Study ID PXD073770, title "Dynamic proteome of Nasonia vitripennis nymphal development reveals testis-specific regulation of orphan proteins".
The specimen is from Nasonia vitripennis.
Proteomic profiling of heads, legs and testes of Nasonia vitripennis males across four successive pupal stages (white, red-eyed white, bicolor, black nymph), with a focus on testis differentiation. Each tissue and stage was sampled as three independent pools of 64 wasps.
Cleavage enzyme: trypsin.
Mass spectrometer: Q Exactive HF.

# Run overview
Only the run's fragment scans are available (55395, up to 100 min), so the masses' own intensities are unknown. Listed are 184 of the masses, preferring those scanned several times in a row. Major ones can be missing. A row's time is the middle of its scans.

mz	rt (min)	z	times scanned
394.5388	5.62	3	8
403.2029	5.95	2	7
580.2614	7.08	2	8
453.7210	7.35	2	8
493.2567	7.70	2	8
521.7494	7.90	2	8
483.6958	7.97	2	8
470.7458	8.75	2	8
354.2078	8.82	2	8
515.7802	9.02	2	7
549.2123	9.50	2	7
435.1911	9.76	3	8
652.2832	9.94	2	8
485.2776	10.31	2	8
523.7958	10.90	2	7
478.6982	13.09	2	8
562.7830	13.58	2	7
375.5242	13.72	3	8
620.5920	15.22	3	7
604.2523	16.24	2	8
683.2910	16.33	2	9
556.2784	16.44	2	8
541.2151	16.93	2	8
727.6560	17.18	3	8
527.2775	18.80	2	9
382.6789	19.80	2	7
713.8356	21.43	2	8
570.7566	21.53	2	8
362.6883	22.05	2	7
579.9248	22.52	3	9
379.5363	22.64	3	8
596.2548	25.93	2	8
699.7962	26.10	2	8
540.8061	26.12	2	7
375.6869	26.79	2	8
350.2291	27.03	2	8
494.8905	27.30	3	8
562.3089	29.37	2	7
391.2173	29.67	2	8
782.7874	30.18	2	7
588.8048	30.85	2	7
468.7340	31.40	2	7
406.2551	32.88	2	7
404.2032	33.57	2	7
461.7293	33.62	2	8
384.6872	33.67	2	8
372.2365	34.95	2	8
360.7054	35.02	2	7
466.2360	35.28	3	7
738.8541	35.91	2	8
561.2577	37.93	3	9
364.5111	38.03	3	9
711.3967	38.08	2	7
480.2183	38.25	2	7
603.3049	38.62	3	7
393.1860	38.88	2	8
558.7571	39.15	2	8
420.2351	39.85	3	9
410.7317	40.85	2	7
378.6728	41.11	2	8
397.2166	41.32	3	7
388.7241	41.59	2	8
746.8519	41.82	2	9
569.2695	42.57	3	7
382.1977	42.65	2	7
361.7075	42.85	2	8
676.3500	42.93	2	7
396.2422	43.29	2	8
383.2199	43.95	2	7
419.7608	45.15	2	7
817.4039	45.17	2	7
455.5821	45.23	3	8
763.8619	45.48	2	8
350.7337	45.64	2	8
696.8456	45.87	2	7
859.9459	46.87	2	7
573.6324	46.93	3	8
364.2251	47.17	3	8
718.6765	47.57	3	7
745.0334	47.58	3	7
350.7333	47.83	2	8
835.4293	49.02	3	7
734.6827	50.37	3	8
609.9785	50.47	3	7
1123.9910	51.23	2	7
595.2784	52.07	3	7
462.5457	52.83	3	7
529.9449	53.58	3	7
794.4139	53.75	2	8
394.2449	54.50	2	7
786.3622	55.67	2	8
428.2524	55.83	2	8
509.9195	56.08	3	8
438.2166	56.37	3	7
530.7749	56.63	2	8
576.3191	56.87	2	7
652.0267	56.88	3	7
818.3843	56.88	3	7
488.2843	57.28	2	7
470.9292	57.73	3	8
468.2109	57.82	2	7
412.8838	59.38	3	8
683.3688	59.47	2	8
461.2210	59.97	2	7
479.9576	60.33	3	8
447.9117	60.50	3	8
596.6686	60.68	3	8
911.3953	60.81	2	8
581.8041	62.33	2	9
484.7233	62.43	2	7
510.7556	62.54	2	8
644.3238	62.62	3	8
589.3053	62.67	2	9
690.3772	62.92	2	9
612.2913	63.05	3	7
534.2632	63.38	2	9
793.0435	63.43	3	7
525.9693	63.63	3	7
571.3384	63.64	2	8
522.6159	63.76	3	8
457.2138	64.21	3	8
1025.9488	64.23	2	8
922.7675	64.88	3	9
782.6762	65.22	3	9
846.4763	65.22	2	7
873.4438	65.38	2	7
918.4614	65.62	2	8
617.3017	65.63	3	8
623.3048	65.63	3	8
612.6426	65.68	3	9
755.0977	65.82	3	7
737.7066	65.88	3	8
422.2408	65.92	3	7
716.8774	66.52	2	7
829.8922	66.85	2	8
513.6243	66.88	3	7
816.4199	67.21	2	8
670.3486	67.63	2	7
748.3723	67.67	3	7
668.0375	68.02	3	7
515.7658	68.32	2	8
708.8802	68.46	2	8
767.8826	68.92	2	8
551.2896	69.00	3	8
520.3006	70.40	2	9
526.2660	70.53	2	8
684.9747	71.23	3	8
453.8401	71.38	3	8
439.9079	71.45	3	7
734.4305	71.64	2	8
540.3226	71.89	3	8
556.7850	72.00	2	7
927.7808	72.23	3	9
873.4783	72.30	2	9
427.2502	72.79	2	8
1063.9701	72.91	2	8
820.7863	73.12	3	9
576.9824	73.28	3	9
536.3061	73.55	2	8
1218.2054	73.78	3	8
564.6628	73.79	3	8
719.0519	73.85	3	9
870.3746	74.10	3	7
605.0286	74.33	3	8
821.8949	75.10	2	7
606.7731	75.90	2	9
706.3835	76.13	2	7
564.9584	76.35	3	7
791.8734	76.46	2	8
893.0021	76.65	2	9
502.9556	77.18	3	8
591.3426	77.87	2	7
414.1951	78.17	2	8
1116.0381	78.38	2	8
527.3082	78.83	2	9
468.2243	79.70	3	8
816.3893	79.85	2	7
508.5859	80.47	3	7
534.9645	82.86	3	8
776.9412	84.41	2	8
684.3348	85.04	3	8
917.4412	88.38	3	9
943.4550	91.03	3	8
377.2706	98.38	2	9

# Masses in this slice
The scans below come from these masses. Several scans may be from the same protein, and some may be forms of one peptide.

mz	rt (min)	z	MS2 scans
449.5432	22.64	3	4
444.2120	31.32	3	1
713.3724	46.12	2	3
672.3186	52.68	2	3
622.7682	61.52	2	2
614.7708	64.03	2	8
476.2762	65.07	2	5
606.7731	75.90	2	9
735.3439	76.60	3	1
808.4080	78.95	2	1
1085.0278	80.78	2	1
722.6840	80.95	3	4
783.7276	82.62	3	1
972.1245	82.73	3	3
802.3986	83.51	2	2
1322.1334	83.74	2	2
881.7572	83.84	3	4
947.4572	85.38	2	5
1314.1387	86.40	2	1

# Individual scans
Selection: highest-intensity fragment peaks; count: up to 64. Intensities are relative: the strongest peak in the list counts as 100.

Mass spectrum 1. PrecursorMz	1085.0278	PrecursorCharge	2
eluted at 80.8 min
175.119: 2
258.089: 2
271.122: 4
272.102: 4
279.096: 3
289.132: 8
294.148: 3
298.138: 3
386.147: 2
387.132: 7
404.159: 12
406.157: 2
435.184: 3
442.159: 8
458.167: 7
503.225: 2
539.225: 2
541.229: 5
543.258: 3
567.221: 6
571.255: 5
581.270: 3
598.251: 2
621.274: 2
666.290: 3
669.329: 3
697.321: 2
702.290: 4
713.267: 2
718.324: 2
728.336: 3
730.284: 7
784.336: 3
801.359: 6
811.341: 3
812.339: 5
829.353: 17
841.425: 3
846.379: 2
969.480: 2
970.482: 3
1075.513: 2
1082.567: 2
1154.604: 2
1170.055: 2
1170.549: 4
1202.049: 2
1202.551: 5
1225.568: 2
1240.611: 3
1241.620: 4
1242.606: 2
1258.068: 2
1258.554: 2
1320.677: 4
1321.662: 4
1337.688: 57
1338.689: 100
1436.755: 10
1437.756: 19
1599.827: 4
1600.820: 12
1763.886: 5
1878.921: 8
Peptide candidates: {"C[Carbamidomethyl]KDYYVPSALQLFSTSMR selected as M+3": 0.99}
Protein: Uncharacterized protein (A0A7M7IX93)
Assigned peaks: y_1 +R (175.119) | y_5 (581.270) | y_6 +F (728.336) | y_7 +L (841.425) | y_8 +Q (969.480) | y_9 +L (1082.567) | y_12 +PSA (1337.688) | y_13 +V (1436.755) | y_14 +Y (1599.827) | b_2 +C[Carbamidomethyl]K (289.132) | b_3 +D (404.159) | b_4 +Y (567.221) | b_5 +Y (730.284) | b_6 +V (829.353) | b_2-H2O (271.122) | b_3-H2O (386.147) | b_3-NH3 (387.132) | b_6-H2O (811.341) | a_4 (539.225) | a_5 (702.290) | a_6 (801.359) | internal DY (279.096) | internal DYY (442.159) | internal DYYV (541.229) | b_6-H2O isotope (812.339) | y_8 isotope (970.482) | y_12 isotope (1338.689) | y_13 isotope (1437.756) | y_14 isotope (1600.820)

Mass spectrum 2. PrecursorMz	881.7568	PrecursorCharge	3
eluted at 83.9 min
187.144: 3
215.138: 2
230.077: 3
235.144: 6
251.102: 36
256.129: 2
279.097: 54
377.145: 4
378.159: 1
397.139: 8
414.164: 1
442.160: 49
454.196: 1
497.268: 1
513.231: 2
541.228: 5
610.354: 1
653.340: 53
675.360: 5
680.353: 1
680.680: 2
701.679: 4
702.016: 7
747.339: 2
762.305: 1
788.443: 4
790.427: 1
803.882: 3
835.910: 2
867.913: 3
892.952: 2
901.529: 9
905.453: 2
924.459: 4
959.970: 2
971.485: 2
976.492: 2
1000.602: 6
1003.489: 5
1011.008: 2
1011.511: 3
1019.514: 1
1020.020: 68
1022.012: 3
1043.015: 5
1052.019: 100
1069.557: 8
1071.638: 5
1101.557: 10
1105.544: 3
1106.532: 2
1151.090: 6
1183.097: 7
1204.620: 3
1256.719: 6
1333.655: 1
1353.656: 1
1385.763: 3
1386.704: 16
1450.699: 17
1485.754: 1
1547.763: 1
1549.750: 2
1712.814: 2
Peptide candidates: {"DYYVPSALQLFSTSM[Oxidation]RDPAFYR": 0.99}
Protein: Uncharacterized protein (A0A7M7IX93)
Assigned peaks: y_5 (653.340) | y_7 +RD (924.459) | y_12²⁺ (747.339) | y_13²⁺ +L (803.882) | y_14²⁺ +Q (867.913) | y_16²⁺ +AL (959.970) | y_17²⁺ +S (1003.489) | y_18²⁺ +P (1052.019) | y_19²⁺ +V (1101.557) | y_20²⁺ +Y (1183.097) | b_2 +DY (279.097) | b_3 +Y (442.160) | b_4 +V (541.228) | b_13 (1485.754) | y_14-CH4SO²⁺ (835.910) | y_18-CH4SO²⁺ (1020.020) | y_18-H2O²⁺ (1043.015) | y_19-CH4SO²⁺ (1069.557) | y_20-CH4SO²⁺ (1151.090) | a_2 (251.102) | a_3 (414.164) | a_4 (513.231) | internal PSA (256.129) | internal PSALQ (497.268) | internal PSALQL (610.354)

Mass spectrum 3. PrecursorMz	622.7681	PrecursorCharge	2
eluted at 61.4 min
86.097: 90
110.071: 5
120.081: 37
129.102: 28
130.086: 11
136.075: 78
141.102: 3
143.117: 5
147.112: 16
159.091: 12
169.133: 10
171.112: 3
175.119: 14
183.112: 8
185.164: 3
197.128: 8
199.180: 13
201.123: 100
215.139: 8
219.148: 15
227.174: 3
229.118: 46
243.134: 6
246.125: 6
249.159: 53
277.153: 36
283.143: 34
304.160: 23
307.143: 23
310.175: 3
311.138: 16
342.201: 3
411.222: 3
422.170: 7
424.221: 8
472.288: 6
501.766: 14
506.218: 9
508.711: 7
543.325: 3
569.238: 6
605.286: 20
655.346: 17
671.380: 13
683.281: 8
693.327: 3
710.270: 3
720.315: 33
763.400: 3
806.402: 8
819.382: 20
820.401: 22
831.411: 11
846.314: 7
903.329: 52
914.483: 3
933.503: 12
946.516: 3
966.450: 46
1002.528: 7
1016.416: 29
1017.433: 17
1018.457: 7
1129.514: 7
Peptide candidates: {"DILGM[Dioxidation]NFDC[Carbamidomethyl]K": 0.90}
Protein: Uncharacterized protein (A0A7M7IX93)
Assigned peaks: y_1 +K (147.112) | y_2 +C[Carbamidomethyl] (307.143) | y_3 +D (422.170) | y_4 +F (569.238) | y_5 +N (683.281) | y_6 +M[Dioxidation] (846.314) | y_7 +G (903.329) | y_8 +L (1016.416) | y_8²⁺ (508.711) | b_2 +DI (229.118) | b_3 +L (342.201) | y_1-H2O (129.102) | y_1-NH3 (130.086) | a_2 (201.123) | L/I immonium (86.097) | F immonium (120.081)

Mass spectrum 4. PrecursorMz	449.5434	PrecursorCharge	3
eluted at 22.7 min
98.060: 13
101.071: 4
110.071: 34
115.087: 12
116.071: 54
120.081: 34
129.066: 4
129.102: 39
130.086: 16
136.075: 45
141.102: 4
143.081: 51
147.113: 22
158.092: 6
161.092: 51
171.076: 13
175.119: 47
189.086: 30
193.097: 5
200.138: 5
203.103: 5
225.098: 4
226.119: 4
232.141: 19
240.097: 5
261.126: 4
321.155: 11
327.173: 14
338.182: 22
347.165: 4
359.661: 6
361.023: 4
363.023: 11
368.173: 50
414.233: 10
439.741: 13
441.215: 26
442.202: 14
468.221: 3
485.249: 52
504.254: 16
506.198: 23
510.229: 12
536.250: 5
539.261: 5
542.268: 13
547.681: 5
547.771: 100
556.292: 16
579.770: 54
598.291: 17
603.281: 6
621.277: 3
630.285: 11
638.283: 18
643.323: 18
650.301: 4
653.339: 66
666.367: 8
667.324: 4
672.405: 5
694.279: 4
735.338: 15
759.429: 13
Peptide candidates: {"STSM[Oxidation]RDPAFYR": 0.99}
Protein: Uncharacterized protein (A0A7M7IX93)
Assigned peaks: y_1 +R (175.119) | y_2 +Y (338.182) | y_3 +F (485.249) | y_4 +A (556.292) | y_5 +P (653.339) | y_5²⁺ (327.173) | y_8²⁺ +M[Oxidation]RD (536.250) | y_9²⁺ +S (579.770) | b_2 +ST (189.086) | b_6 (694.279) | y_1-NH3 (158.092) | y_2-NH3 (321.155) | y_3-NH3 (468.221) | y_4-NH3 (539.261) | y_8-CH4SO²⁺ (504.254) | y_9-CH4SO²⁺ (547.771) | b_2-H2O (171.076) | b_6-CH4SO (630.285) | a_2 (161.092) | internal SM[Oxidation]RD (506.198) | F immonium (120.081) | Y immonium (136.075)

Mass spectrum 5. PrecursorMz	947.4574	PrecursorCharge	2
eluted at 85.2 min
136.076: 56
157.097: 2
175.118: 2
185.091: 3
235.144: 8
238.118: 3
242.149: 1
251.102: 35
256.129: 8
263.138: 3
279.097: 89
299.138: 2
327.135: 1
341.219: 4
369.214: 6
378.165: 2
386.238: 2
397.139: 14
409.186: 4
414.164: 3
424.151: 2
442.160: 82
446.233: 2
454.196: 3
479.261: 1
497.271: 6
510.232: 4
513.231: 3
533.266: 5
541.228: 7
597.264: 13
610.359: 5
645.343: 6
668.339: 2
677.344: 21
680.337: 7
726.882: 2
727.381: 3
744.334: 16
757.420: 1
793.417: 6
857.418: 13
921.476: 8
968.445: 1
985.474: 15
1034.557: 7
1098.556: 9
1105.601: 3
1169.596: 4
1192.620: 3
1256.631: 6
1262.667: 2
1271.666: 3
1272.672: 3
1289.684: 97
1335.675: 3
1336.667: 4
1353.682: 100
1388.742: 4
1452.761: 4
Relative to scan 2, the neutral mass is about 749.35 Da lighter. Shared peaks include that scan's b_2, b_3 and b_4. Moved by the same mass, divided by the ion's charge: that scan's y_18²⁺ to 677.344 (y_12²⁺ here), y_19²⁺ to 726.882 (y_13²⁺ here).
Peptide candidates: {"DYYVPSALQLFSTSM[Oxidation]R": 0.99}
Protein: Uncharacterized protein (A0A7M7IX93)
Assigned peaks: y_1 +R (175.118) | y_3 +SM[Oxidation] (409.186) | y_4 +T (510.232) | y_5 +S (597.264) | y_6 +F (744.334) | y_7 +L (857.418) | y_8 +Q (985.474) | y_9 +L (1098.556) | y_10 +A (1169.596) | y_11 +S (1256.631) | y_12 +P (1353.682) | y_12²⁺ (677.344) | y_13 +V (1452.761) | y_13²⁺ (726.882) | b_2 +DY (279.097) | b_3 +Y (442.160) | b_4 +V (541.228) | y_4-CH4SO (446.233) | y_5-CH4SO (533.266) | y_6-CH4SO (680.337) | y_7-CH4SO (793.417) | y_8-CH4SO (921.476) | y_8-NH3 (968.445) | y_9-CH4SO (1034.557) | y_10-CH4SO (1105.601) | y_12-CH4SO (1289.684) | y_12-H2O (1335.675) | y_12-CH4SO²⁺ (645.343) | y_12-H2O²⁺ (668.339) | y_13-CH4SO (1388.742) | b_3-H2O (424.151) | a_2 (251.102) | a_3 (414.164) | a_4 (513.231) | internal PS-CO (157.097) | internal PS (185.091) | internal YV-CO (235.144) | internal PSA-H2O (238.118) | internal LQ (242.149) | internal PSA (256.129) | internal YV (263.138) | internal YY-CO (299.138) | internal YY (327.135) | internal PSAL (369.214) | internal PSALQ (497.271) | internal PSALQL (610.359) | Y immonium (136.076) | y_13²⁺ isotope (727.381) | y_12-H2O isotope (1336.667)

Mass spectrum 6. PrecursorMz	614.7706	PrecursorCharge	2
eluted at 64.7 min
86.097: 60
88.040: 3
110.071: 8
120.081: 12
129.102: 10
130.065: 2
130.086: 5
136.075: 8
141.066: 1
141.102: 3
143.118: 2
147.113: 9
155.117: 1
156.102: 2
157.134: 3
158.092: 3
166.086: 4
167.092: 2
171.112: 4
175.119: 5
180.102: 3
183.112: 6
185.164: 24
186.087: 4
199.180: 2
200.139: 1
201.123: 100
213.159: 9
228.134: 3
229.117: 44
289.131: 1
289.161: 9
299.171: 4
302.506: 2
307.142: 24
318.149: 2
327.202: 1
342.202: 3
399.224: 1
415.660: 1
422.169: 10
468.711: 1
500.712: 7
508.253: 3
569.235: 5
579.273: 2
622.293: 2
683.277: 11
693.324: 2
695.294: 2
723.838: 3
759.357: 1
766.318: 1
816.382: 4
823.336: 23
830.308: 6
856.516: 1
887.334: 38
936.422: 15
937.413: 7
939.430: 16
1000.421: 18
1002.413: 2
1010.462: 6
Compared with scan 3, the neutral mass is about 16.00 Da lighter. Shared peaks include that scan's b_2, b_3, y_1, y_2, y_3, y_4 and y_5. Moved by the same mass, divided by the ion's charge: that scan's y_6 to 830.308, y_7 to 887.334, y_8 to 1000.421, y_8²⁺ to 500.712.
Peptide candidates: {"DILGM[Oxidation]NFDC[Carbamidomethyl]K": 0.99}
Protein: Uncharacterized protein (A0A7M7IX93)
Assigned peaks: y_1 +K (147.113) | y_2 +C[Carbamidomethyl] (307.142) | y_3 +D (422.169) | y_4 +F (569.235) | y_5 +N (683.277) | y_6 +M[Oxidation] (830.308) | y_6²⁺ (415.660) | y_7 +G (887.334) | y_8 +L (1000.421) | y_8²⁺ (500.712) | b_2 +DI (229.117) | b_3 +L (342.202) | b_4 +G (399.224) | y_1-H2O (129.102) | y_1-NH3 (130.086) | y_2-H2O (289.131) | y_6-CH4SO (766.318) | y_7-CH4SO (823.336) | y_8-CH4SO (936.422) | y_8-CH4SO²⁺ (468.711) | a_1 (88.040) | a_2 (201.123) | internal LG-CO (143.118) | internal LG (171.112) | internal LGM[Oxidation] (318.149) | L/I immonium (86.097) | F immonium (120.081)

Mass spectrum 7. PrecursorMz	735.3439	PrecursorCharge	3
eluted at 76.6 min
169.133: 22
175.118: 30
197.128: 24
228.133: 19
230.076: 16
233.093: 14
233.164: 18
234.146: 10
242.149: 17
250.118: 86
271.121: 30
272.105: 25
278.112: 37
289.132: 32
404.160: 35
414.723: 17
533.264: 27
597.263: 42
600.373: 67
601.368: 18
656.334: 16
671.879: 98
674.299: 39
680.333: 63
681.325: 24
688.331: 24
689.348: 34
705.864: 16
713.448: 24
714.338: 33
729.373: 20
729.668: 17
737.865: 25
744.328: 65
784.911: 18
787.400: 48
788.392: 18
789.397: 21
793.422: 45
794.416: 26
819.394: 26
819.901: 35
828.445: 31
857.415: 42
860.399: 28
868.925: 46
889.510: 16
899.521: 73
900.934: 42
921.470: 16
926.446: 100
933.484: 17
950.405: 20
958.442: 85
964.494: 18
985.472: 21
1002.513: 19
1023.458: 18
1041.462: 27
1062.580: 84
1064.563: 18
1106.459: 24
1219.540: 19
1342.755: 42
Peptide candidates: no confident match

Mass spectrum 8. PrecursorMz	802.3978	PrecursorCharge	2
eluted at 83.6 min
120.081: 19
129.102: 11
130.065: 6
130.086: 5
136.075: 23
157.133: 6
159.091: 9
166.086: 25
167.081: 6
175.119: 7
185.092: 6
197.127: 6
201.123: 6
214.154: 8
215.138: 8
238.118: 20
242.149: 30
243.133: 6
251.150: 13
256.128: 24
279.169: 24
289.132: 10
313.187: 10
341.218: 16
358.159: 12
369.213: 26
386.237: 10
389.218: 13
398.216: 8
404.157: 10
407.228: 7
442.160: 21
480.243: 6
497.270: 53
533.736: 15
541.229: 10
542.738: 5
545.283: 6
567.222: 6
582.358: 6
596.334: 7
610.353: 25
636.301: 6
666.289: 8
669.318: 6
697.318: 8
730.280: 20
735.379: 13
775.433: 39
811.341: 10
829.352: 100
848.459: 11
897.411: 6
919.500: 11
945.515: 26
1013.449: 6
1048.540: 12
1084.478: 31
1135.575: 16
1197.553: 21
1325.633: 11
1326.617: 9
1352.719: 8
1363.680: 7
Peptide candidates: {"C[Carbamidomethyl]KDYYVPSALQLF": 0.99}
Protein: Uncharacterized protein (A0A7M7IX93)
Assigned peaks: y_1 +F (166.086) | y_2 +L (279.169) | y_3 +Q (407.228) | y_7 (775.433) | b_2 +C[Carbamidomethyl]K (289.132) | b_3 +D (404.157) | b_4 +Y (567.222) | b_5 +Y (730.280) | b_6 +V (829.352) | b_8 +PS (1013.449) | b_9 +A (1084.478) | b_9²⁺ (542.738) | b_10 +L (1197.553) | b_11 +Q (1325.633) | y_3-H2O (389.218) | b_6-H2O (811.341) | b_9-H2O²⁺ (533.736) | internal PS-H2O (167.081) | internal PS (185.092) | internal VP (197.127) | internal LQ-CO (214.154) | internal PSA-H2O (238.118) | internal LQ (242.149) | internal PSA (256.128) | internal ALQ (313.187) | internal PSAL (369.213) | internal DYY (442.160) | internal PSALQ (497.270) | internal DYYV (541.229) | internal PSALQL (610.353) | F immonium (120.081) | Y immonium (136.075)

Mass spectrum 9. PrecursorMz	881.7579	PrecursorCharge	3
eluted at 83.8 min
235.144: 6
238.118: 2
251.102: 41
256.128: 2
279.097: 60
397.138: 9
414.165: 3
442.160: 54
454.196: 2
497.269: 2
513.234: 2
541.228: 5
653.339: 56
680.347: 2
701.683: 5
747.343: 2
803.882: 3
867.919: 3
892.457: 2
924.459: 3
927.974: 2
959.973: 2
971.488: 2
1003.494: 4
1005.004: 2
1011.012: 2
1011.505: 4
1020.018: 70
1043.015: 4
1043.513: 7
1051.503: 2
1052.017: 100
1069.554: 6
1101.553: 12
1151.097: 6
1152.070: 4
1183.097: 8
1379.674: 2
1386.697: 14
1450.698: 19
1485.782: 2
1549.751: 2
The same precursor as scan 2 and at about the same time. The peaks in common include that scan's y_7, y_12²⁺, y_13²⁺, y_14²⁺, y_16²⁺, y_17²⁺, y_18²⁺ and y_19²⁺.
Peptide candidates: {"DYYVPSALQLFSTSM[Oxidation]RDPAFYR": 0.90}
Protein: Uncharacterized protein (A0A7M7IX93)
Assigned peaks: y_5 (653.339) | y_7 +RD (924.459) | y_12²⁺ (747.343) | y_13²⁺ +L (803.882) | y_14²⁺ +Q (867.919) | y_16²⁺ +AL (959.973) | y_17²⁺ +S (1003.494) | y_18²⁺ +P (1052.017) | y_19²⁺ +V (1101.553) | b_2 +DY (279.097) | b_3 +Y (442.160) | b_4 +V (541.228) | y_16-CH4SO²⁺ (927.974) | y_17-CH4SO²⁺ (971.488) | y_18-CH4SO²⁺ (1020.018) | y_18-H2O²⁺ (1043.015) | y_18-NH3²⁺ (1043.513) | y_19-CH4SO²⁺ (1069.554) | a_2 (251.102) | a_3 (414.165) | a_4 (513.234) | internal PSA-H2O (238.118) | internal PSA (256.128) | internal PSALQ (497.269)

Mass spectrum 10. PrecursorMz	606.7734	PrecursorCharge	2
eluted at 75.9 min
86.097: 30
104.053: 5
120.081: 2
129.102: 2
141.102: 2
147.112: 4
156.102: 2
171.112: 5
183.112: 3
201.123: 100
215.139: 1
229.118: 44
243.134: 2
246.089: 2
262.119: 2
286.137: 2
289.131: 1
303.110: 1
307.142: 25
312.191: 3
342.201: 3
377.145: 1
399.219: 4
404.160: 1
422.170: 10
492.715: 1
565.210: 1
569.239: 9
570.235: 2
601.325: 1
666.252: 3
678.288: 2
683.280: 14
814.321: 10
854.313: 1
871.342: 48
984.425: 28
Compared with scan 6, this peptide measures about 15.99 Da lighter. Recurring here: scan 6's b_2, b_3, b_4, y_1, y_2, y_3, y_4 and y_5. Shifted by that mass, divided by the ion's charge: scan 6's y_6 to 814.321, y_7 to 871.342, y_8 to 984.425, y_8²⁺ to 492.715.
Peptide candidates: {"DILGMNFDC[Carbamidomethyl]K": 0.99}
Protein: Uncharacterized protein (A0A7M7IX93)
Assigned peaks: y_1 +K (147.112) | y_2 +C[Carbamidomethyl] (307.142) | y_3 +D (422.170) | y_4 +F (569.239) | y_5 +N (683.280) | y_6 +M (814.321) | y_7 +G (871.342) | y_8 +L (984.425) | y_8²⁺ (492.715) | b_2 +DI (229.118) | b_3 +L (342.201) | b_4 +G (399.219) | y_1-H2O (129.102) | y_2-H2O (289.131) | y_3-H2O (404.160) | y_5-NH3 (666.252) | y_7-NH3 (854.313) | a_2 (201.123) | internal LG (171.112) | internal MN (246.089) | internal NF (262.119) | internal GMN (303.110) | internal NFD (377.145) | L/I immonium (86.097) | M immonium (104.053) | F immonium (120.081)

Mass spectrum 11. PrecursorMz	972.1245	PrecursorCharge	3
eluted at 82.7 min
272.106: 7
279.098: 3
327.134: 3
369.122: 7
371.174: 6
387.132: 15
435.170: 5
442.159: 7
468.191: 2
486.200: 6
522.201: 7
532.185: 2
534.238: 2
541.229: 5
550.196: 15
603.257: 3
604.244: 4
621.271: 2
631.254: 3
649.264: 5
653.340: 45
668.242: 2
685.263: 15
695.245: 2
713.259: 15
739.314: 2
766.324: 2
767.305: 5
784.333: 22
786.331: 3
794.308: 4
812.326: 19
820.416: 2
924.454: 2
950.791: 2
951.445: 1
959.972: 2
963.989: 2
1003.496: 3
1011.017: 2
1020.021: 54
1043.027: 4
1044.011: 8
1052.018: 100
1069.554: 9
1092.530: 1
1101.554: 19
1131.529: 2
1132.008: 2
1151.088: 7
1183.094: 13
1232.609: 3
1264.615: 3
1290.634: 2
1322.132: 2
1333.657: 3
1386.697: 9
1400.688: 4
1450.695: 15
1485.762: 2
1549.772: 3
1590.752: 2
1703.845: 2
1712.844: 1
Peptide candidates: {"C[Pyro-carbamidomethyl]KDYYVPSALQLFSTSM[Oxidation]RDPAFYR": 0.40}
Protein: Uncharacterized protein (A0A7M7IX93), if the peptide is right
Assigned peaks: y_5 (653.340) | y_16²⁺ (959.972) | y_17²⁺ +S (1003.496) | y_18²⁺ +P (1052.018) | y_19²⁺ +V (1101.554) | y_20²⁺ +Y (1183.094) | y_21²⁺ +Y (1264.615) | y_22²⁺ +D (1322.132) | y_23³⁺ +K (924.454) | b_2 +C[Pyro-carbamidomethyl]K (272.106) | b_3 +D (387.132) | b_4 +Y (550.196) | b_5 +Y (713.259) | b_6 +V (812.326) | y_18-CH4SO²⁺ (1020.021) | y_19-CH4SO²⁺ (1069.554) | y_20-CH4SO²⁺ (1151.088) | y_21-CH4SO²⁺ (1232.609) | b_3-H2O (369.122) | b_4-H2O (532.185) | b_5-H2O (695.245) | b_6-H2O (794.308) | a_4 (522.201) | a_5 (685.263) | a_6 (784.333) | p-CH4SO³⁺ (950.791) | internal DY (279.098) | internal YY (327.134) | internal DYY (442.159) | internal DYYV (541.229)

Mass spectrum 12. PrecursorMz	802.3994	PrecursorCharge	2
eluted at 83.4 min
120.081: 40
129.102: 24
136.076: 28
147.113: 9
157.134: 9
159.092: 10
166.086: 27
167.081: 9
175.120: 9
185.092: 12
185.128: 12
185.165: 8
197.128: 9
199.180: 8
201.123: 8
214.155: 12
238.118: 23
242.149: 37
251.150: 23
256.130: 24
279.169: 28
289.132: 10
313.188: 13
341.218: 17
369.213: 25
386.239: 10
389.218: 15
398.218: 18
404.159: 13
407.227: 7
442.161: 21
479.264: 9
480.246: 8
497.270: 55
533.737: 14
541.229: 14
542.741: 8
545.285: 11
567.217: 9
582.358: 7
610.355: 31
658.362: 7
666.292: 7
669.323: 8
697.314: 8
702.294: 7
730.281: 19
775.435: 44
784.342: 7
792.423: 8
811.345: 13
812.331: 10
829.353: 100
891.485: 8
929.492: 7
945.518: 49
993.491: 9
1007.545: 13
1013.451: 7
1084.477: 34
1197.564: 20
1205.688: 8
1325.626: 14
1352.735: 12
The same precursor as scan 8 and at about the same time. Recurring here: scan 8's b_9, b_9²⁺, b_10, b_11, y_1, y_2, y_3 and y_7.
Peptide candidates: {"C[Carbamidomethyl]KDYYVPSALQLF": 0.99}
Protein: Uncharacterized protein (A0A7M7IX93)
Assigned peaks: y_1 +F (166.086) | y_2 +L (279.169) | y_3 +Q (407.227) | y_7 (775.435) | b_2 +C[Carbamidomethyl]K (289.132) | b_3 +D (404.159) | b_4 +Y (567.217) | b_5 +Y (730.281) | b_6 +V (829.353) | b_8 +PS (1013.451) | b_9 +A (1084.477) | b_9²⁺ (542.741) | b_10 +L (1197.564) | b_11 +Q (1325.626) | y_3-H2O (389.218) | b_6-H2O (811.345) | b_6-NH3 (812.331) | b_9-H2O²⁺ (533.737) | a_5 (702.294) | internal AL-CO (157.134) | internal PS-H2O (167.081) | internal PS (185.092) | internal AL (185.128) | internal VP (197.128) | internal LQ-CO (214.155) | internal PSA-H2O (238.118) | internal LQ (242.149) | internal PSA (256.130) | internal ALQ (313.188) | internal PSAL (369.213) | internal DYY (442.161) | internal PSALQ (497.270) | internal DYYV (541.229) | internal PSALQL (610.355) | F immonium (120.081) | Y immonium (136.076)

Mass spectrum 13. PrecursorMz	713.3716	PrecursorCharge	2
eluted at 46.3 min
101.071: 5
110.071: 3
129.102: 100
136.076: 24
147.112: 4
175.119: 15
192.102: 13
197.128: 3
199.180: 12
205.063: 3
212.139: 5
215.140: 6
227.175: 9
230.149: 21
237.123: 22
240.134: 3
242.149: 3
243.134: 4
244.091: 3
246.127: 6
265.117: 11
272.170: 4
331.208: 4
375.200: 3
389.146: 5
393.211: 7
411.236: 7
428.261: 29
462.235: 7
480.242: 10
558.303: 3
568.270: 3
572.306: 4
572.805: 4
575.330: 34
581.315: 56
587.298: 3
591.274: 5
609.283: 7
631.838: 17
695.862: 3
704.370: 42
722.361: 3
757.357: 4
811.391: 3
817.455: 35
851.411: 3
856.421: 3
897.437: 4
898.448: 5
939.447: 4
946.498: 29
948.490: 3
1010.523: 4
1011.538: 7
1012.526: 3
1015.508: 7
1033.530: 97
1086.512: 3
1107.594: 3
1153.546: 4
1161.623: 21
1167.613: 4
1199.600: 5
Peptide candidates: {"YTKSELEFPGVR": 0.99}
Protein: Uncharacterized protein (A0A7M7IX93)
Assigned peaks: y_1 +R (175.119) | y_3 +GV (331.208) | y_4 +P (428.261) | y_5 +F (575.330) | y_6 +E (704.370) | y_7 +L (817.455) | y_8 +E (946.498) | y_9 +S (1033.530) | y_10 +K (1161.623) | y_10²⁺ (581.315) | y_11²⁺ +T (631.838) | b_2 +YT (265.117) | b_3 +K (393.211) | b_4 +S (480.242) | b_5 +E (609.283) | b_6 +L (722.361) | b_7 +E (851.411) | y_4-NH3 (411.236) | y_5-NH3 (558.303) | y_9-H2O (1015.508) | y_10-H2O²⁺ (572.306) | y_10-NH3²⁺ (572.805) | b_3-H2O (375.200) | b_4-H2O (462.235) | b_5-H2O (591.274) | b_10-NH3²⁺ (568.270) | a_2 (237.123) | internal TK-H2O (212.139) | internal EL-CO (215.140) | internal TK (230.149) | internal EL (243.134) | Y immonium (136.076)
Probably mixed in: C[Carbamidomethyl]LDVQYDTTGVR, charge 2, m/z 713.84; its peaks: b_3 (389.146) | y_7 (811.391) | y_8 (939.447) | y_10 (1153.546)

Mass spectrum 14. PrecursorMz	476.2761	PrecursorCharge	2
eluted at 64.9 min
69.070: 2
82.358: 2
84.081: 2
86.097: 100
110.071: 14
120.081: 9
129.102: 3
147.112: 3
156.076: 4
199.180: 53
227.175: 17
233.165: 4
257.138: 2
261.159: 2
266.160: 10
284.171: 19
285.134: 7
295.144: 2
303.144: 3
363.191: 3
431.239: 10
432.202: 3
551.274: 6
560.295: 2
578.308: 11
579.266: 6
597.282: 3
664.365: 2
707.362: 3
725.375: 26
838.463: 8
Peptide candidates: {"ILFFFHK": 0.99}
Protein: Uncharacterized protein (A0A7M7IX93)
Assigned peaks: y_1 +K (147.112) | y_2 +H (284.171) | y_3 +F (431.239) | y_4 +F (578.308) | y_5 +F (725.375) | y_5²⁺ (363.191) | y_6 +L (838.463) | b_2 +IL (227.175) | y_1-H2O (129.102) | y_2-H2O (266.160) | y_4-H2O (560.295) | a_2 (199.180) | internal LF-CO (233.165) | internal FH-CO (257.138) | internal LF (261.159) | internal FH (285.134) | internal FF (295.144) | internal FFH (432.202) | internal FFFH (579.266) | K-NH3 immonium (84.081) | L/I immonium (86.097) | H immonium (110.071) | F immonium (120.081)

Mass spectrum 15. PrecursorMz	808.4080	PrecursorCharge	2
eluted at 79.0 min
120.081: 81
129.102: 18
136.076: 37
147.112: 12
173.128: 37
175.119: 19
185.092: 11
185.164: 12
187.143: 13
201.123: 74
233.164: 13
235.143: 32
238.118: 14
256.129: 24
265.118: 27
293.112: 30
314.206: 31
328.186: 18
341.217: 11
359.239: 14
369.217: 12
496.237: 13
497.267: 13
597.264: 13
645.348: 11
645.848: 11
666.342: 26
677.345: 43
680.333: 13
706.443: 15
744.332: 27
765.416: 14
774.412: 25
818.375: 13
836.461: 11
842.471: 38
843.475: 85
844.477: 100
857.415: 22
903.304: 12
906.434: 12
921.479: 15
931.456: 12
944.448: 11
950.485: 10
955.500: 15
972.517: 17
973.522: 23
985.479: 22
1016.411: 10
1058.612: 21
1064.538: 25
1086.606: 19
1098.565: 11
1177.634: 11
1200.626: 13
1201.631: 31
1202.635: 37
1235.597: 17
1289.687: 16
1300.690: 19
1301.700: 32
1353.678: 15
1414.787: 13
Compared with scan 5, this peptide measures about 278.10 Da lighter. Recurring here: that scan's y_1, y_5, y_6, y_7, y_8, y_9, y_12 and y_12²⁺.
Peptide candidates: {"YVPSALQLFSTSM[Oxidation]R": 0.90}
Protein: Uncharacterized protein (A0A7M7IX93)
Assigned peaks: y_1 +R (175.119) | y_5 (597.264) | y_6 +F (744.332) | y_7 +L (857.415) | y_8 +Q (985.479) | y_9 +L (1098.565) | y_12 +PSA (1353.678) | y_12²⁺ (677.345) | y_6-CH4SO (680.333) | y_8-CH4SO (921.479) | y_12-CH4SO (1289.687) | y_12-CH4SO²⁺ (645.348) | a_2 (235.143) | internal PSA-H2O (238.118) | internal PSA (256.129) | internal PSALQ (497.267) | F immonium (120.081) | Y immonium (136.076) | y_12-CH4SO²⁺ isotope (645.848)

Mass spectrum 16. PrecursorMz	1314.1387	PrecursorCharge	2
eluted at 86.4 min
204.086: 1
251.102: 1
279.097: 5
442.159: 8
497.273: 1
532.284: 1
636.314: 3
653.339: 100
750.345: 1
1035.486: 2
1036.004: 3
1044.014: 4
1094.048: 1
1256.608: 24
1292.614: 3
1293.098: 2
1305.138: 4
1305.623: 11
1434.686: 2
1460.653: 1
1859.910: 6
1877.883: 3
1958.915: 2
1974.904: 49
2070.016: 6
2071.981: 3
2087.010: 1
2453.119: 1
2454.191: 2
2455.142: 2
Relative to scan 2, the neutral mass is about 15.99 Da lighter. The peaks in common include that scan's b_2, b_3 and y_5. Moved by the same mass, divided by the ion's charge: that scan's y_18²⁺ to 1044.014.
Peptide candidates: {"DYYVPSALQLFSTSMRDPAFYR": 0.90}
Protein: Uncharacterized protein (A0A7M7IX93)
Assigned peaks: y_5 (653.339) | y_18 (2087.010) | y_18²⁺ (1044.014) | y_21²⁺ +YYV (1256.608) | b_2 +DY (279.097) | b_3 +Y (442.159) | b_16 (1859.910) | b_17 +D (1974.904) | b_18 +P (2071.981) | b_21 +AFY (2453.119) | y_5-NH3 (636.314) | y_6-H2O (750.345) | y_12-NH3 (1460.653) | y_18-NH3 (2070.016) | y_18-NH3²⁺ (1035.486) | a_2 (251.102) | p-H2O²⁺ (1305.138) | p-NH3²⁺ (1305.623)

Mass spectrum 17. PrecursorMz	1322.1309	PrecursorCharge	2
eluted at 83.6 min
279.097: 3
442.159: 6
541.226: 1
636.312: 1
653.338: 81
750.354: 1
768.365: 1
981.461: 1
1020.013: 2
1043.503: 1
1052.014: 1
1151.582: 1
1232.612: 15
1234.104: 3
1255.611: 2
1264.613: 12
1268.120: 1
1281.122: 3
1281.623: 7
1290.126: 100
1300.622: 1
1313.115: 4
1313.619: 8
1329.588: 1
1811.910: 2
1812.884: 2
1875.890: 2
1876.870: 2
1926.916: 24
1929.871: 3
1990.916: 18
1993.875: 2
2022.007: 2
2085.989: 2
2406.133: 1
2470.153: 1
Same neutral mass as scan 2, in a different charge state and at about the same time. Shared peaks include scan 2's b_2, b_3, b_4, y_5 and y_18²⁺.
Peptide candidates: {"DYYVPSALQLFSTSM[Oxidation]RDPAFYR": 0.90}
Protein: Uncharacterized protein (A0A7M7IX93)
Assigned peaks: y_5 (653.338) | y_6 +D (768.365) | y_18²⁺ (1052.014) | y_21²⁺ +YYV (1264.613) | b_2 +DY (279.097) | b_3 +Y (442.159) | b_4 +V (541.226) | b_16 (1875.890) | b_17 +D (1990.916) | y_5-NH3 (636.312) | y_6-H2O (750.354) | y_11-NH3 (1329.588) | y_18-NH3 (2085.989) | y_18-CH4SO²⁺ (1020.013) | y_18-NH3²⁺ (1043.503) | y_21-CH4SO²⁺ (1232.612) | y_21-H2O²⁺ (1255.611) | b_17-CH4SO (1926.916) | p-CH4SO²⁺ (1290.126) | p-H2O²⁺ (1313.115) | p-NH3²⁺ (1313.619)

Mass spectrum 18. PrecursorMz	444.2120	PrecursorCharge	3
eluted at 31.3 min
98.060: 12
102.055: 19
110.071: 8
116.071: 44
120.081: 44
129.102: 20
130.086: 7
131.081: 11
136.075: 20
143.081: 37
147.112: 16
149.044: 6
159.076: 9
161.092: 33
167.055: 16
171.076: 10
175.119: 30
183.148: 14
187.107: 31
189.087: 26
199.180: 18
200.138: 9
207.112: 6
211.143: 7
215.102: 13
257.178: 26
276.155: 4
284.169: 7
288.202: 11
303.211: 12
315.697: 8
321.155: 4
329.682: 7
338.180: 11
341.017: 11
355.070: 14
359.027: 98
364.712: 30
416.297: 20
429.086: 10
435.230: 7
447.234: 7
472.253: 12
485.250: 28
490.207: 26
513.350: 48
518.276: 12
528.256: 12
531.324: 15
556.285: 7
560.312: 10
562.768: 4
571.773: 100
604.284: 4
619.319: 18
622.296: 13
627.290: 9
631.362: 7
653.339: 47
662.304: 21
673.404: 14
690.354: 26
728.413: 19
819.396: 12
Against scan 4, this peptide measures about 15.99 Da lighter. Recurring here: scan 4's b_2, y_1, y_2, y_3, y_4 and y_5. Moved by the same mass, divided by the ion's charge: that scan's y_8²⁺ to 528.256, y_9²⁺ to 571.773.
Peptide candidates: {"STSMRDPAFYR": 0.99}
Protein: Uncharacterized protein (A0A7M7IX93)
Assigned peaks: y_1 +R (175.119) | y_2 +Y (338.180) | y_3 +F (485.250) | y_4 +A (556.285) | y_5 +P (653.339) | y_8²⁺ +MRD (528.256) | y_9²⁺ +S (571.773) | y_10²⁺ +T (622.296) | b_2 +ST (189.087) | y_2-NH3 (321.155) | y_9-H2O²⁺ (562.768) | b_2-H2O (171.076) | a_2 (161.092) | internal SMRD (490.207) | F immonium (120.081) | Y immonium (136.075)

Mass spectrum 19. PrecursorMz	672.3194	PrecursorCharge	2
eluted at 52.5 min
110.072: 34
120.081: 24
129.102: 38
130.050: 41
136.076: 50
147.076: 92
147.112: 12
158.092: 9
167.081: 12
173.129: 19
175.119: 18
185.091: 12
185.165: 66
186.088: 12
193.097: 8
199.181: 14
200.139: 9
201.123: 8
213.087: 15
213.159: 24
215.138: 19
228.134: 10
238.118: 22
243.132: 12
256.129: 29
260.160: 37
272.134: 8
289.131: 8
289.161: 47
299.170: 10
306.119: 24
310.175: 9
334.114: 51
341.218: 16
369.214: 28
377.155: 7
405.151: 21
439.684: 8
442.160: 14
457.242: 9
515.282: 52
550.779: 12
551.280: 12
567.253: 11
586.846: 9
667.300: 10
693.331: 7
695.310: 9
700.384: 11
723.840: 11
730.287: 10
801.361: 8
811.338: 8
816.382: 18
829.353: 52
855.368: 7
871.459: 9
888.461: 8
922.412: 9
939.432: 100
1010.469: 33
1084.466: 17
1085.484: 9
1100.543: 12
Against scan 8, this peptide measures about 260.16 Da lighter. The peaks in common include scan 8's b_2, b_5, b_6 and b_9. Moved by the same mass: scan 8's y_3 to 147.076 (y_1 here), y_7 to 515.282 (y_5 here).
Peptide candidates: {"C[Carbamidomethyl]KDYYVPSALQ": 0.95, "KC[Carbamidomethyl]DYYVPSALQ": 0.05}
Protein: Uncharacterized protein (A0A7M7IX93)
Assigned peaks for the first candidate: y_1 +Q (147.076) | y_2 +L (260.160) | y_5 +PSA (515.282) | b_2 +C[Carbamidomethyl]K (289.131) | b_5 +DYY (730.287) | b_6 +V (829.353) | b_9 +PSA (1084.466) | y_1-NH3 (130.050) | y_2-NH3 (243.132) | b_6-H2O (811.338) | a_6 (801.361) | internal PSA-H2O (238.118) | internal PSA (256.129) | internal PSAL (369.214) | internal DYY (442.160) | Y immonium (136.076)

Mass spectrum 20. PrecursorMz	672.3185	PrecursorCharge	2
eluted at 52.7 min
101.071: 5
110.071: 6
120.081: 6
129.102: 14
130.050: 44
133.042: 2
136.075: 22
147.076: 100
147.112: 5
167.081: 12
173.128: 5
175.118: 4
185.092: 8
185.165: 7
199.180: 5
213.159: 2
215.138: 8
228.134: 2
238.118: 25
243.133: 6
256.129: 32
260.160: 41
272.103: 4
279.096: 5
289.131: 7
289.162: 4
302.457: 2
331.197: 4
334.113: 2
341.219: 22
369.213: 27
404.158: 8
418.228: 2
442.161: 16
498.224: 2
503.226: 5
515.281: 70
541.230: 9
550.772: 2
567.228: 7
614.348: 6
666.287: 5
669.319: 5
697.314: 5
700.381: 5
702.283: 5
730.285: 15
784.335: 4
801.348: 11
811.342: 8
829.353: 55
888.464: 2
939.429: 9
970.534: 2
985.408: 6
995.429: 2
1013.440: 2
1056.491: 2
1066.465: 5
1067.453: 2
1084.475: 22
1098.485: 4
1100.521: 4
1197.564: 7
The same precursor as scan 19 and at about the same time. Recurring here: scan 19's b_2, b_5, b_6, b_9, y_1, y_2 and y_5.
Peptide candidates: {"C[Carbamidomethyl]KDYYVPSALQ": 0.95}
Protein: Uncharacterized protein (A0A7M7IX93)
Assigned peaks: y_1 +Q (147.076) | y_2 +L (260.160) | y_3 +A (331.197) | y_4 +S (418.228) | y_5 +P (515.281) | y_6 +V (614.348) | b_2 +C[Carbamidomethyl]K (289.131) | b_3 +D (404.158) | b_4 +Y (567.228) | b_5 +Y (730.285) | b_6 +V (829.353) | b_8 +PS (1013.440) | b_9 +A (1084.475) | b_10 +L (1197.564) | y_1-NH3 (130.050) | y_2-NH3 (243.133) | b_2-NH3 (272.103) | b_6-H2O (811.342) | b_8-H2O (995.429) | b_8-H2O²⁺ (498.224) | b_9-H2O (1066.465) | b_9-NH3 (1067.453) | a_1 (133.042) | internal PS-H2O (167.081) | internal PS (185.092) | internal PSA-H2O (238.118) | internal PSA (256.129) | internal DY (279.096) | internal PSAL (369.213) | internal DYY (442.161) | internal DYYV (541.230) | Q immonium (101.071) | Y immonium (136.075)

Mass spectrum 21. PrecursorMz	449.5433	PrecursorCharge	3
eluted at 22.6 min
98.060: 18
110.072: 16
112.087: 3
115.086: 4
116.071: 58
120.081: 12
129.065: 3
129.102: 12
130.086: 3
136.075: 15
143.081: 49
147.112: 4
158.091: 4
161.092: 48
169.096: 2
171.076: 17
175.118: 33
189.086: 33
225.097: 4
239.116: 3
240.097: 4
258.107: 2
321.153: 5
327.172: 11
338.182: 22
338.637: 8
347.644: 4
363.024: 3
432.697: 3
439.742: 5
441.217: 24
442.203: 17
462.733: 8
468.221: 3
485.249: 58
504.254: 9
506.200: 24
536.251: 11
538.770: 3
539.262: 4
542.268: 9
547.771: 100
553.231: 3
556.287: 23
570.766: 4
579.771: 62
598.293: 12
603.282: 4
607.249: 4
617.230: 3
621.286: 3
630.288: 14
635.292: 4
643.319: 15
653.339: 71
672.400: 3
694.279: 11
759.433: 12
The same precursor as scan 4 and at about the same time. The peaks in common include that scan's y_1, y_2, y_3, y_4, y_5, y_5²⁺, y_8²⁺ and y_9²⁺.
Peptide candidates: {"STSM[Oxidation]RDPAFYR": 0.99}
Protein: Uncharacterized protein (A0A7M7IX93)
Assigned peaks: y_1 +R (175.118) | y_2 +Y (338.182) | y_3 +F (485.249) | y_4 +A (556.287) | y_5 +P (653.339) | y_5²⁺ (327.172) | y_7²⁺ +RD (462.733) | y_8²⁺ +M[Oxidation] (536.251) | y_9²⁺ +S (579.771) | y_10²⁺ +T (630.288) | b_2 +ST (189.086) | b_6 (694.279) | b_6²⁺ (347.644) | y_1-NH3 (158.091) | y_2-NH3 (321.153) | y_3-NH3 (468.221) | y_4-NH3 (539.262) | y_8-CH4SO²⁺ (504.254) | y_9-CH4SO²⁺ (547.771) | y_9-H2O²⁺ (570.766) | y_10-CH4SO²⁺ (598.293) | y_10-H2O²⁺ (621.286) | b_2-H2O (171.076) | b_3-H2O (258.107) | b_6-H2O²⁺ (338.637) | a_2 (161.092) | internal PA (169.096) | internal SM[Oxidation]RD (506.200) | R-NH3 immonium (112.087) | F immonium (120.081) | Y immonium (136.075)

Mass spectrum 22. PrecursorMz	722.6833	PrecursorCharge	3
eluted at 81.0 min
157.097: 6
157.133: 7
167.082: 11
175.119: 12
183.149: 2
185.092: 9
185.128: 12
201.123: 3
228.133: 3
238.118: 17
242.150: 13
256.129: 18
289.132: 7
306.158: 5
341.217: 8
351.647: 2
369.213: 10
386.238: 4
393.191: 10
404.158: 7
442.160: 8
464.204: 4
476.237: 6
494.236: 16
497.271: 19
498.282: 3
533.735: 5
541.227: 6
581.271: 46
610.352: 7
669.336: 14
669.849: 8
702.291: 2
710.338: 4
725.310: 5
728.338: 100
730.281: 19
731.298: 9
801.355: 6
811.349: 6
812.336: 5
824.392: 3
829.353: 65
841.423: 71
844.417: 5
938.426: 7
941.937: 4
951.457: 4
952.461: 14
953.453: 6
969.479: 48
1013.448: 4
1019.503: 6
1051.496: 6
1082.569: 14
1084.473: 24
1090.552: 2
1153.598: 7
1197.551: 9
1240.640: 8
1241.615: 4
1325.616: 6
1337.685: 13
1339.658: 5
Relative to scan 12, the neutral mass is about 562.24 Da heavier. Shared peaks include scan 12's b_2, b_3, b_5, b_6, b_8, b_9, b_10 and b_11. Shifted by that mass: scan 12's y_1 to 728.338 (y_6 here), y_2 to 841.423 (y_7 here), y_3 to 969.479 (y_8 here), y_7 to 1337.685 (y_12 here).
Peptide candidates: {"C[Carbamidomethyl]KDYYVPSALQLFSTSMR": 0.99}
Protein: Uncharacterized protein (A0A7M7IX93)
Assigned peaks: y_1 +R (175.119) | y_2 +M (306.158) | y_3 +S (393.191) | y_4 +T (494.236) | y_5 +S (581.271) | y_6 +F (728.338) | y_7 +L (841.423) | y_8 +Q (969.479) | y_9 +L (1082.569) | y_10 +A (1153.598) | y_11 +S (1240.640) | y_12 +P (1337.685) | y_17³⁺ (669.336) | b_2 +C[Carbamidomethyl]K (289.132) | b_3 +D (404.158) | b_5 +YY (730.281) | b_6 +V (829.353) | b_8 +PS (1013.448) | b_9 +A (1084.473) | b_10 +L (1197.551) | b_11 +Q (1325.616) | y_7-NH3 (824.392) | y_8-H2O (951.457) | y_8-NH3 (952.461) | b_6-H2O (811.349) | b_6-NH3 (812.336) | b_9-H2O²⁺ (533.735) | a_5 (702.291) | a_6 (801.355) | internal PS-CO (157.097) | internal AL-CO (157.133) | internal PS-H2O (167.082) | internal PS (185.092) | internal AL (185.128) | internal PSA-H2O (238.118) | internal LQ (242.150) | internal PSA (256.129) | internal PSAL (369.213) | internal DYY (442.160) | internal PSALQ (497.271) | internal DYYV (541.227) | internal PSALQL (610.352)

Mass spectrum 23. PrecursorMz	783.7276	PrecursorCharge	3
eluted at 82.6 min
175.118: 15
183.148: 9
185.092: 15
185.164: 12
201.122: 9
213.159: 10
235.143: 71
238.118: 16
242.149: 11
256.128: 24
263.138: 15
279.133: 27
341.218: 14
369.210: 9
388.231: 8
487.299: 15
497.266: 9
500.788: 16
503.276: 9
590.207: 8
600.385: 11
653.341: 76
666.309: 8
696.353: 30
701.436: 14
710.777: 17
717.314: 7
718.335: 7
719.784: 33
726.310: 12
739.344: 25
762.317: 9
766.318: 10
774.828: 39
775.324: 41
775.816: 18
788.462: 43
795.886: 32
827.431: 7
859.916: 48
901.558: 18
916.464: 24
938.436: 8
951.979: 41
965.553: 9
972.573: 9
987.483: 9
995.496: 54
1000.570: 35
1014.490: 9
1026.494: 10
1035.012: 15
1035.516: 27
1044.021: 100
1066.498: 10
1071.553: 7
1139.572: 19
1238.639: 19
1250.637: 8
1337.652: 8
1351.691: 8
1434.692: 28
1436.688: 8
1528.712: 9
Peptide candidates: {"YVPSALQLFSTSMRDPAFYR": 0.90}
Protein: Uncharacterized protein (A0A7M7IX93)
Assigned peaks: y_1 +R (175.118) | y_5 (653.341) | y_12²⁺ (739.344) | y_13²⁺ +L (795.886) | y_14²⁺ +Q (859.916) | y_15²⁺ +L (916.464) | y_16²⁺ +A (951.979) | y_17²⁺ +S (995.496) | y_18²⁺ +P (1044.021) | y_18³⁺ (696.353) | b_2 +YV (263.138) | y_18-H2O²⁺ (1035.012) | y_18-NH3²⁺ (1035.516) | a_2 (235.143) | internal PS (185.092) | internal PSA-H2O (238.118) | internal LQ (242.149) | internal PSA (256.128) | internal PSAL (369.210)

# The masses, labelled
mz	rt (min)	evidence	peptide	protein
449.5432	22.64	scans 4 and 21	STSM[Oxidation]RDPAFYR	Uncharacterized protein (A0A7M7IX93)
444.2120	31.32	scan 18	STSMRDPAFYR	Uncharacterized protein (A0A7M7IX93)
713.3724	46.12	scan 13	YTKSELEFPGVR	Uncharacterized protein (A0A7M7IX93)
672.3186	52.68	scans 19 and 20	C[Carbamidomethyl]KDYYVPSALQ	Uncharacterized protein (A0A7M7IX93)
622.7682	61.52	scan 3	DILGM[Dioxidation]NFDC[Carbamidomethyl]K	Uncharacterized protein (A0A7M7IX93)
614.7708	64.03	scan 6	DILGM[Oxidation]NFDC[Carbamidomethyl]K	Uncharacterized protein (A0A7M7IX93)
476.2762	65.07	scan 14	ILFFFHK	Uncharacterized protein (A0A7M7IX93)
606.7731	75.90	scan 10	DILGMNFDC[Carbamidomethyl]K	Uncharacterized protein (A0A7M7IX93)
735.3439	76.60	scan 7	not assigned	-
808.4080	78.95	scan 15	YVPSALQLFSTSM[Oxidation]R	Uncharacterized protein (A0A7M7IX93)
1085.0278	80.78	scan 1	C[Carbamidomethyl]KDYYVPSALQLFSTSMR selected as M+3	Uncharacterized protein (A0A7M7IX93)
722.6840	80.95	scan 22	C[Carbamidomethyl]KDYYVPSALQLFSTSMR	Uncharacterized protein (A0A7M7IX93)
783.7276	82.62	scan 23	YVPSALQLFSTSMRDPAFYR	Uncharacterized protein (A0A7M7IX93)
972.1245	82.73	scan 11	C[Pyro-carbamidomethyl]KDYYVPSALQLFSTSM[Oxidation]RDPAFYR (only a guess)	Uncharacterized protein (A0A7M7IX93), if the peptide is right
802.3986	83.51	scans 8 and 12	C[Carbamidomethyl]KDYYVPSALQLF	Uncharacterized protein (A0A7M7IX93)
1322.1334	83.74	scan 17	DYYVPSALQLFSTSM[Oxidation]RDPAFYR	Uncharacterized protein (A0A7M7IX93)
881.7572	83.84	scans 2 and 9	DYYVPSALQLFSTSM[Oxidation]RDPAFYR	Uncharacterized protein (A0A7M7IX93)
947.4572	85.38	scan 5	DYYVPSALQLFSTSM[Oxidation]R	Uncharacterized protein (A0A7M7IX93)
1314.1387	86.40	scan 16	DYYVPSALQLFSTSMRDPAFYR	Uncharacterized protein (A0A7M7IX93)

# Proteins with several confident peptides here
- Scans 1, 2, 3, 4, 5, 6, 8, 9, 10, 12, 13, 14, 15, 16, 17, 18, 19, 20, 21, 22 and 23: 11 peptides of Uncharacterized protein (A0A7M7IX93). These scans cover residues 399-432, 437-443 and 451-462 of its 698 residues. Scan 11 may belong here too.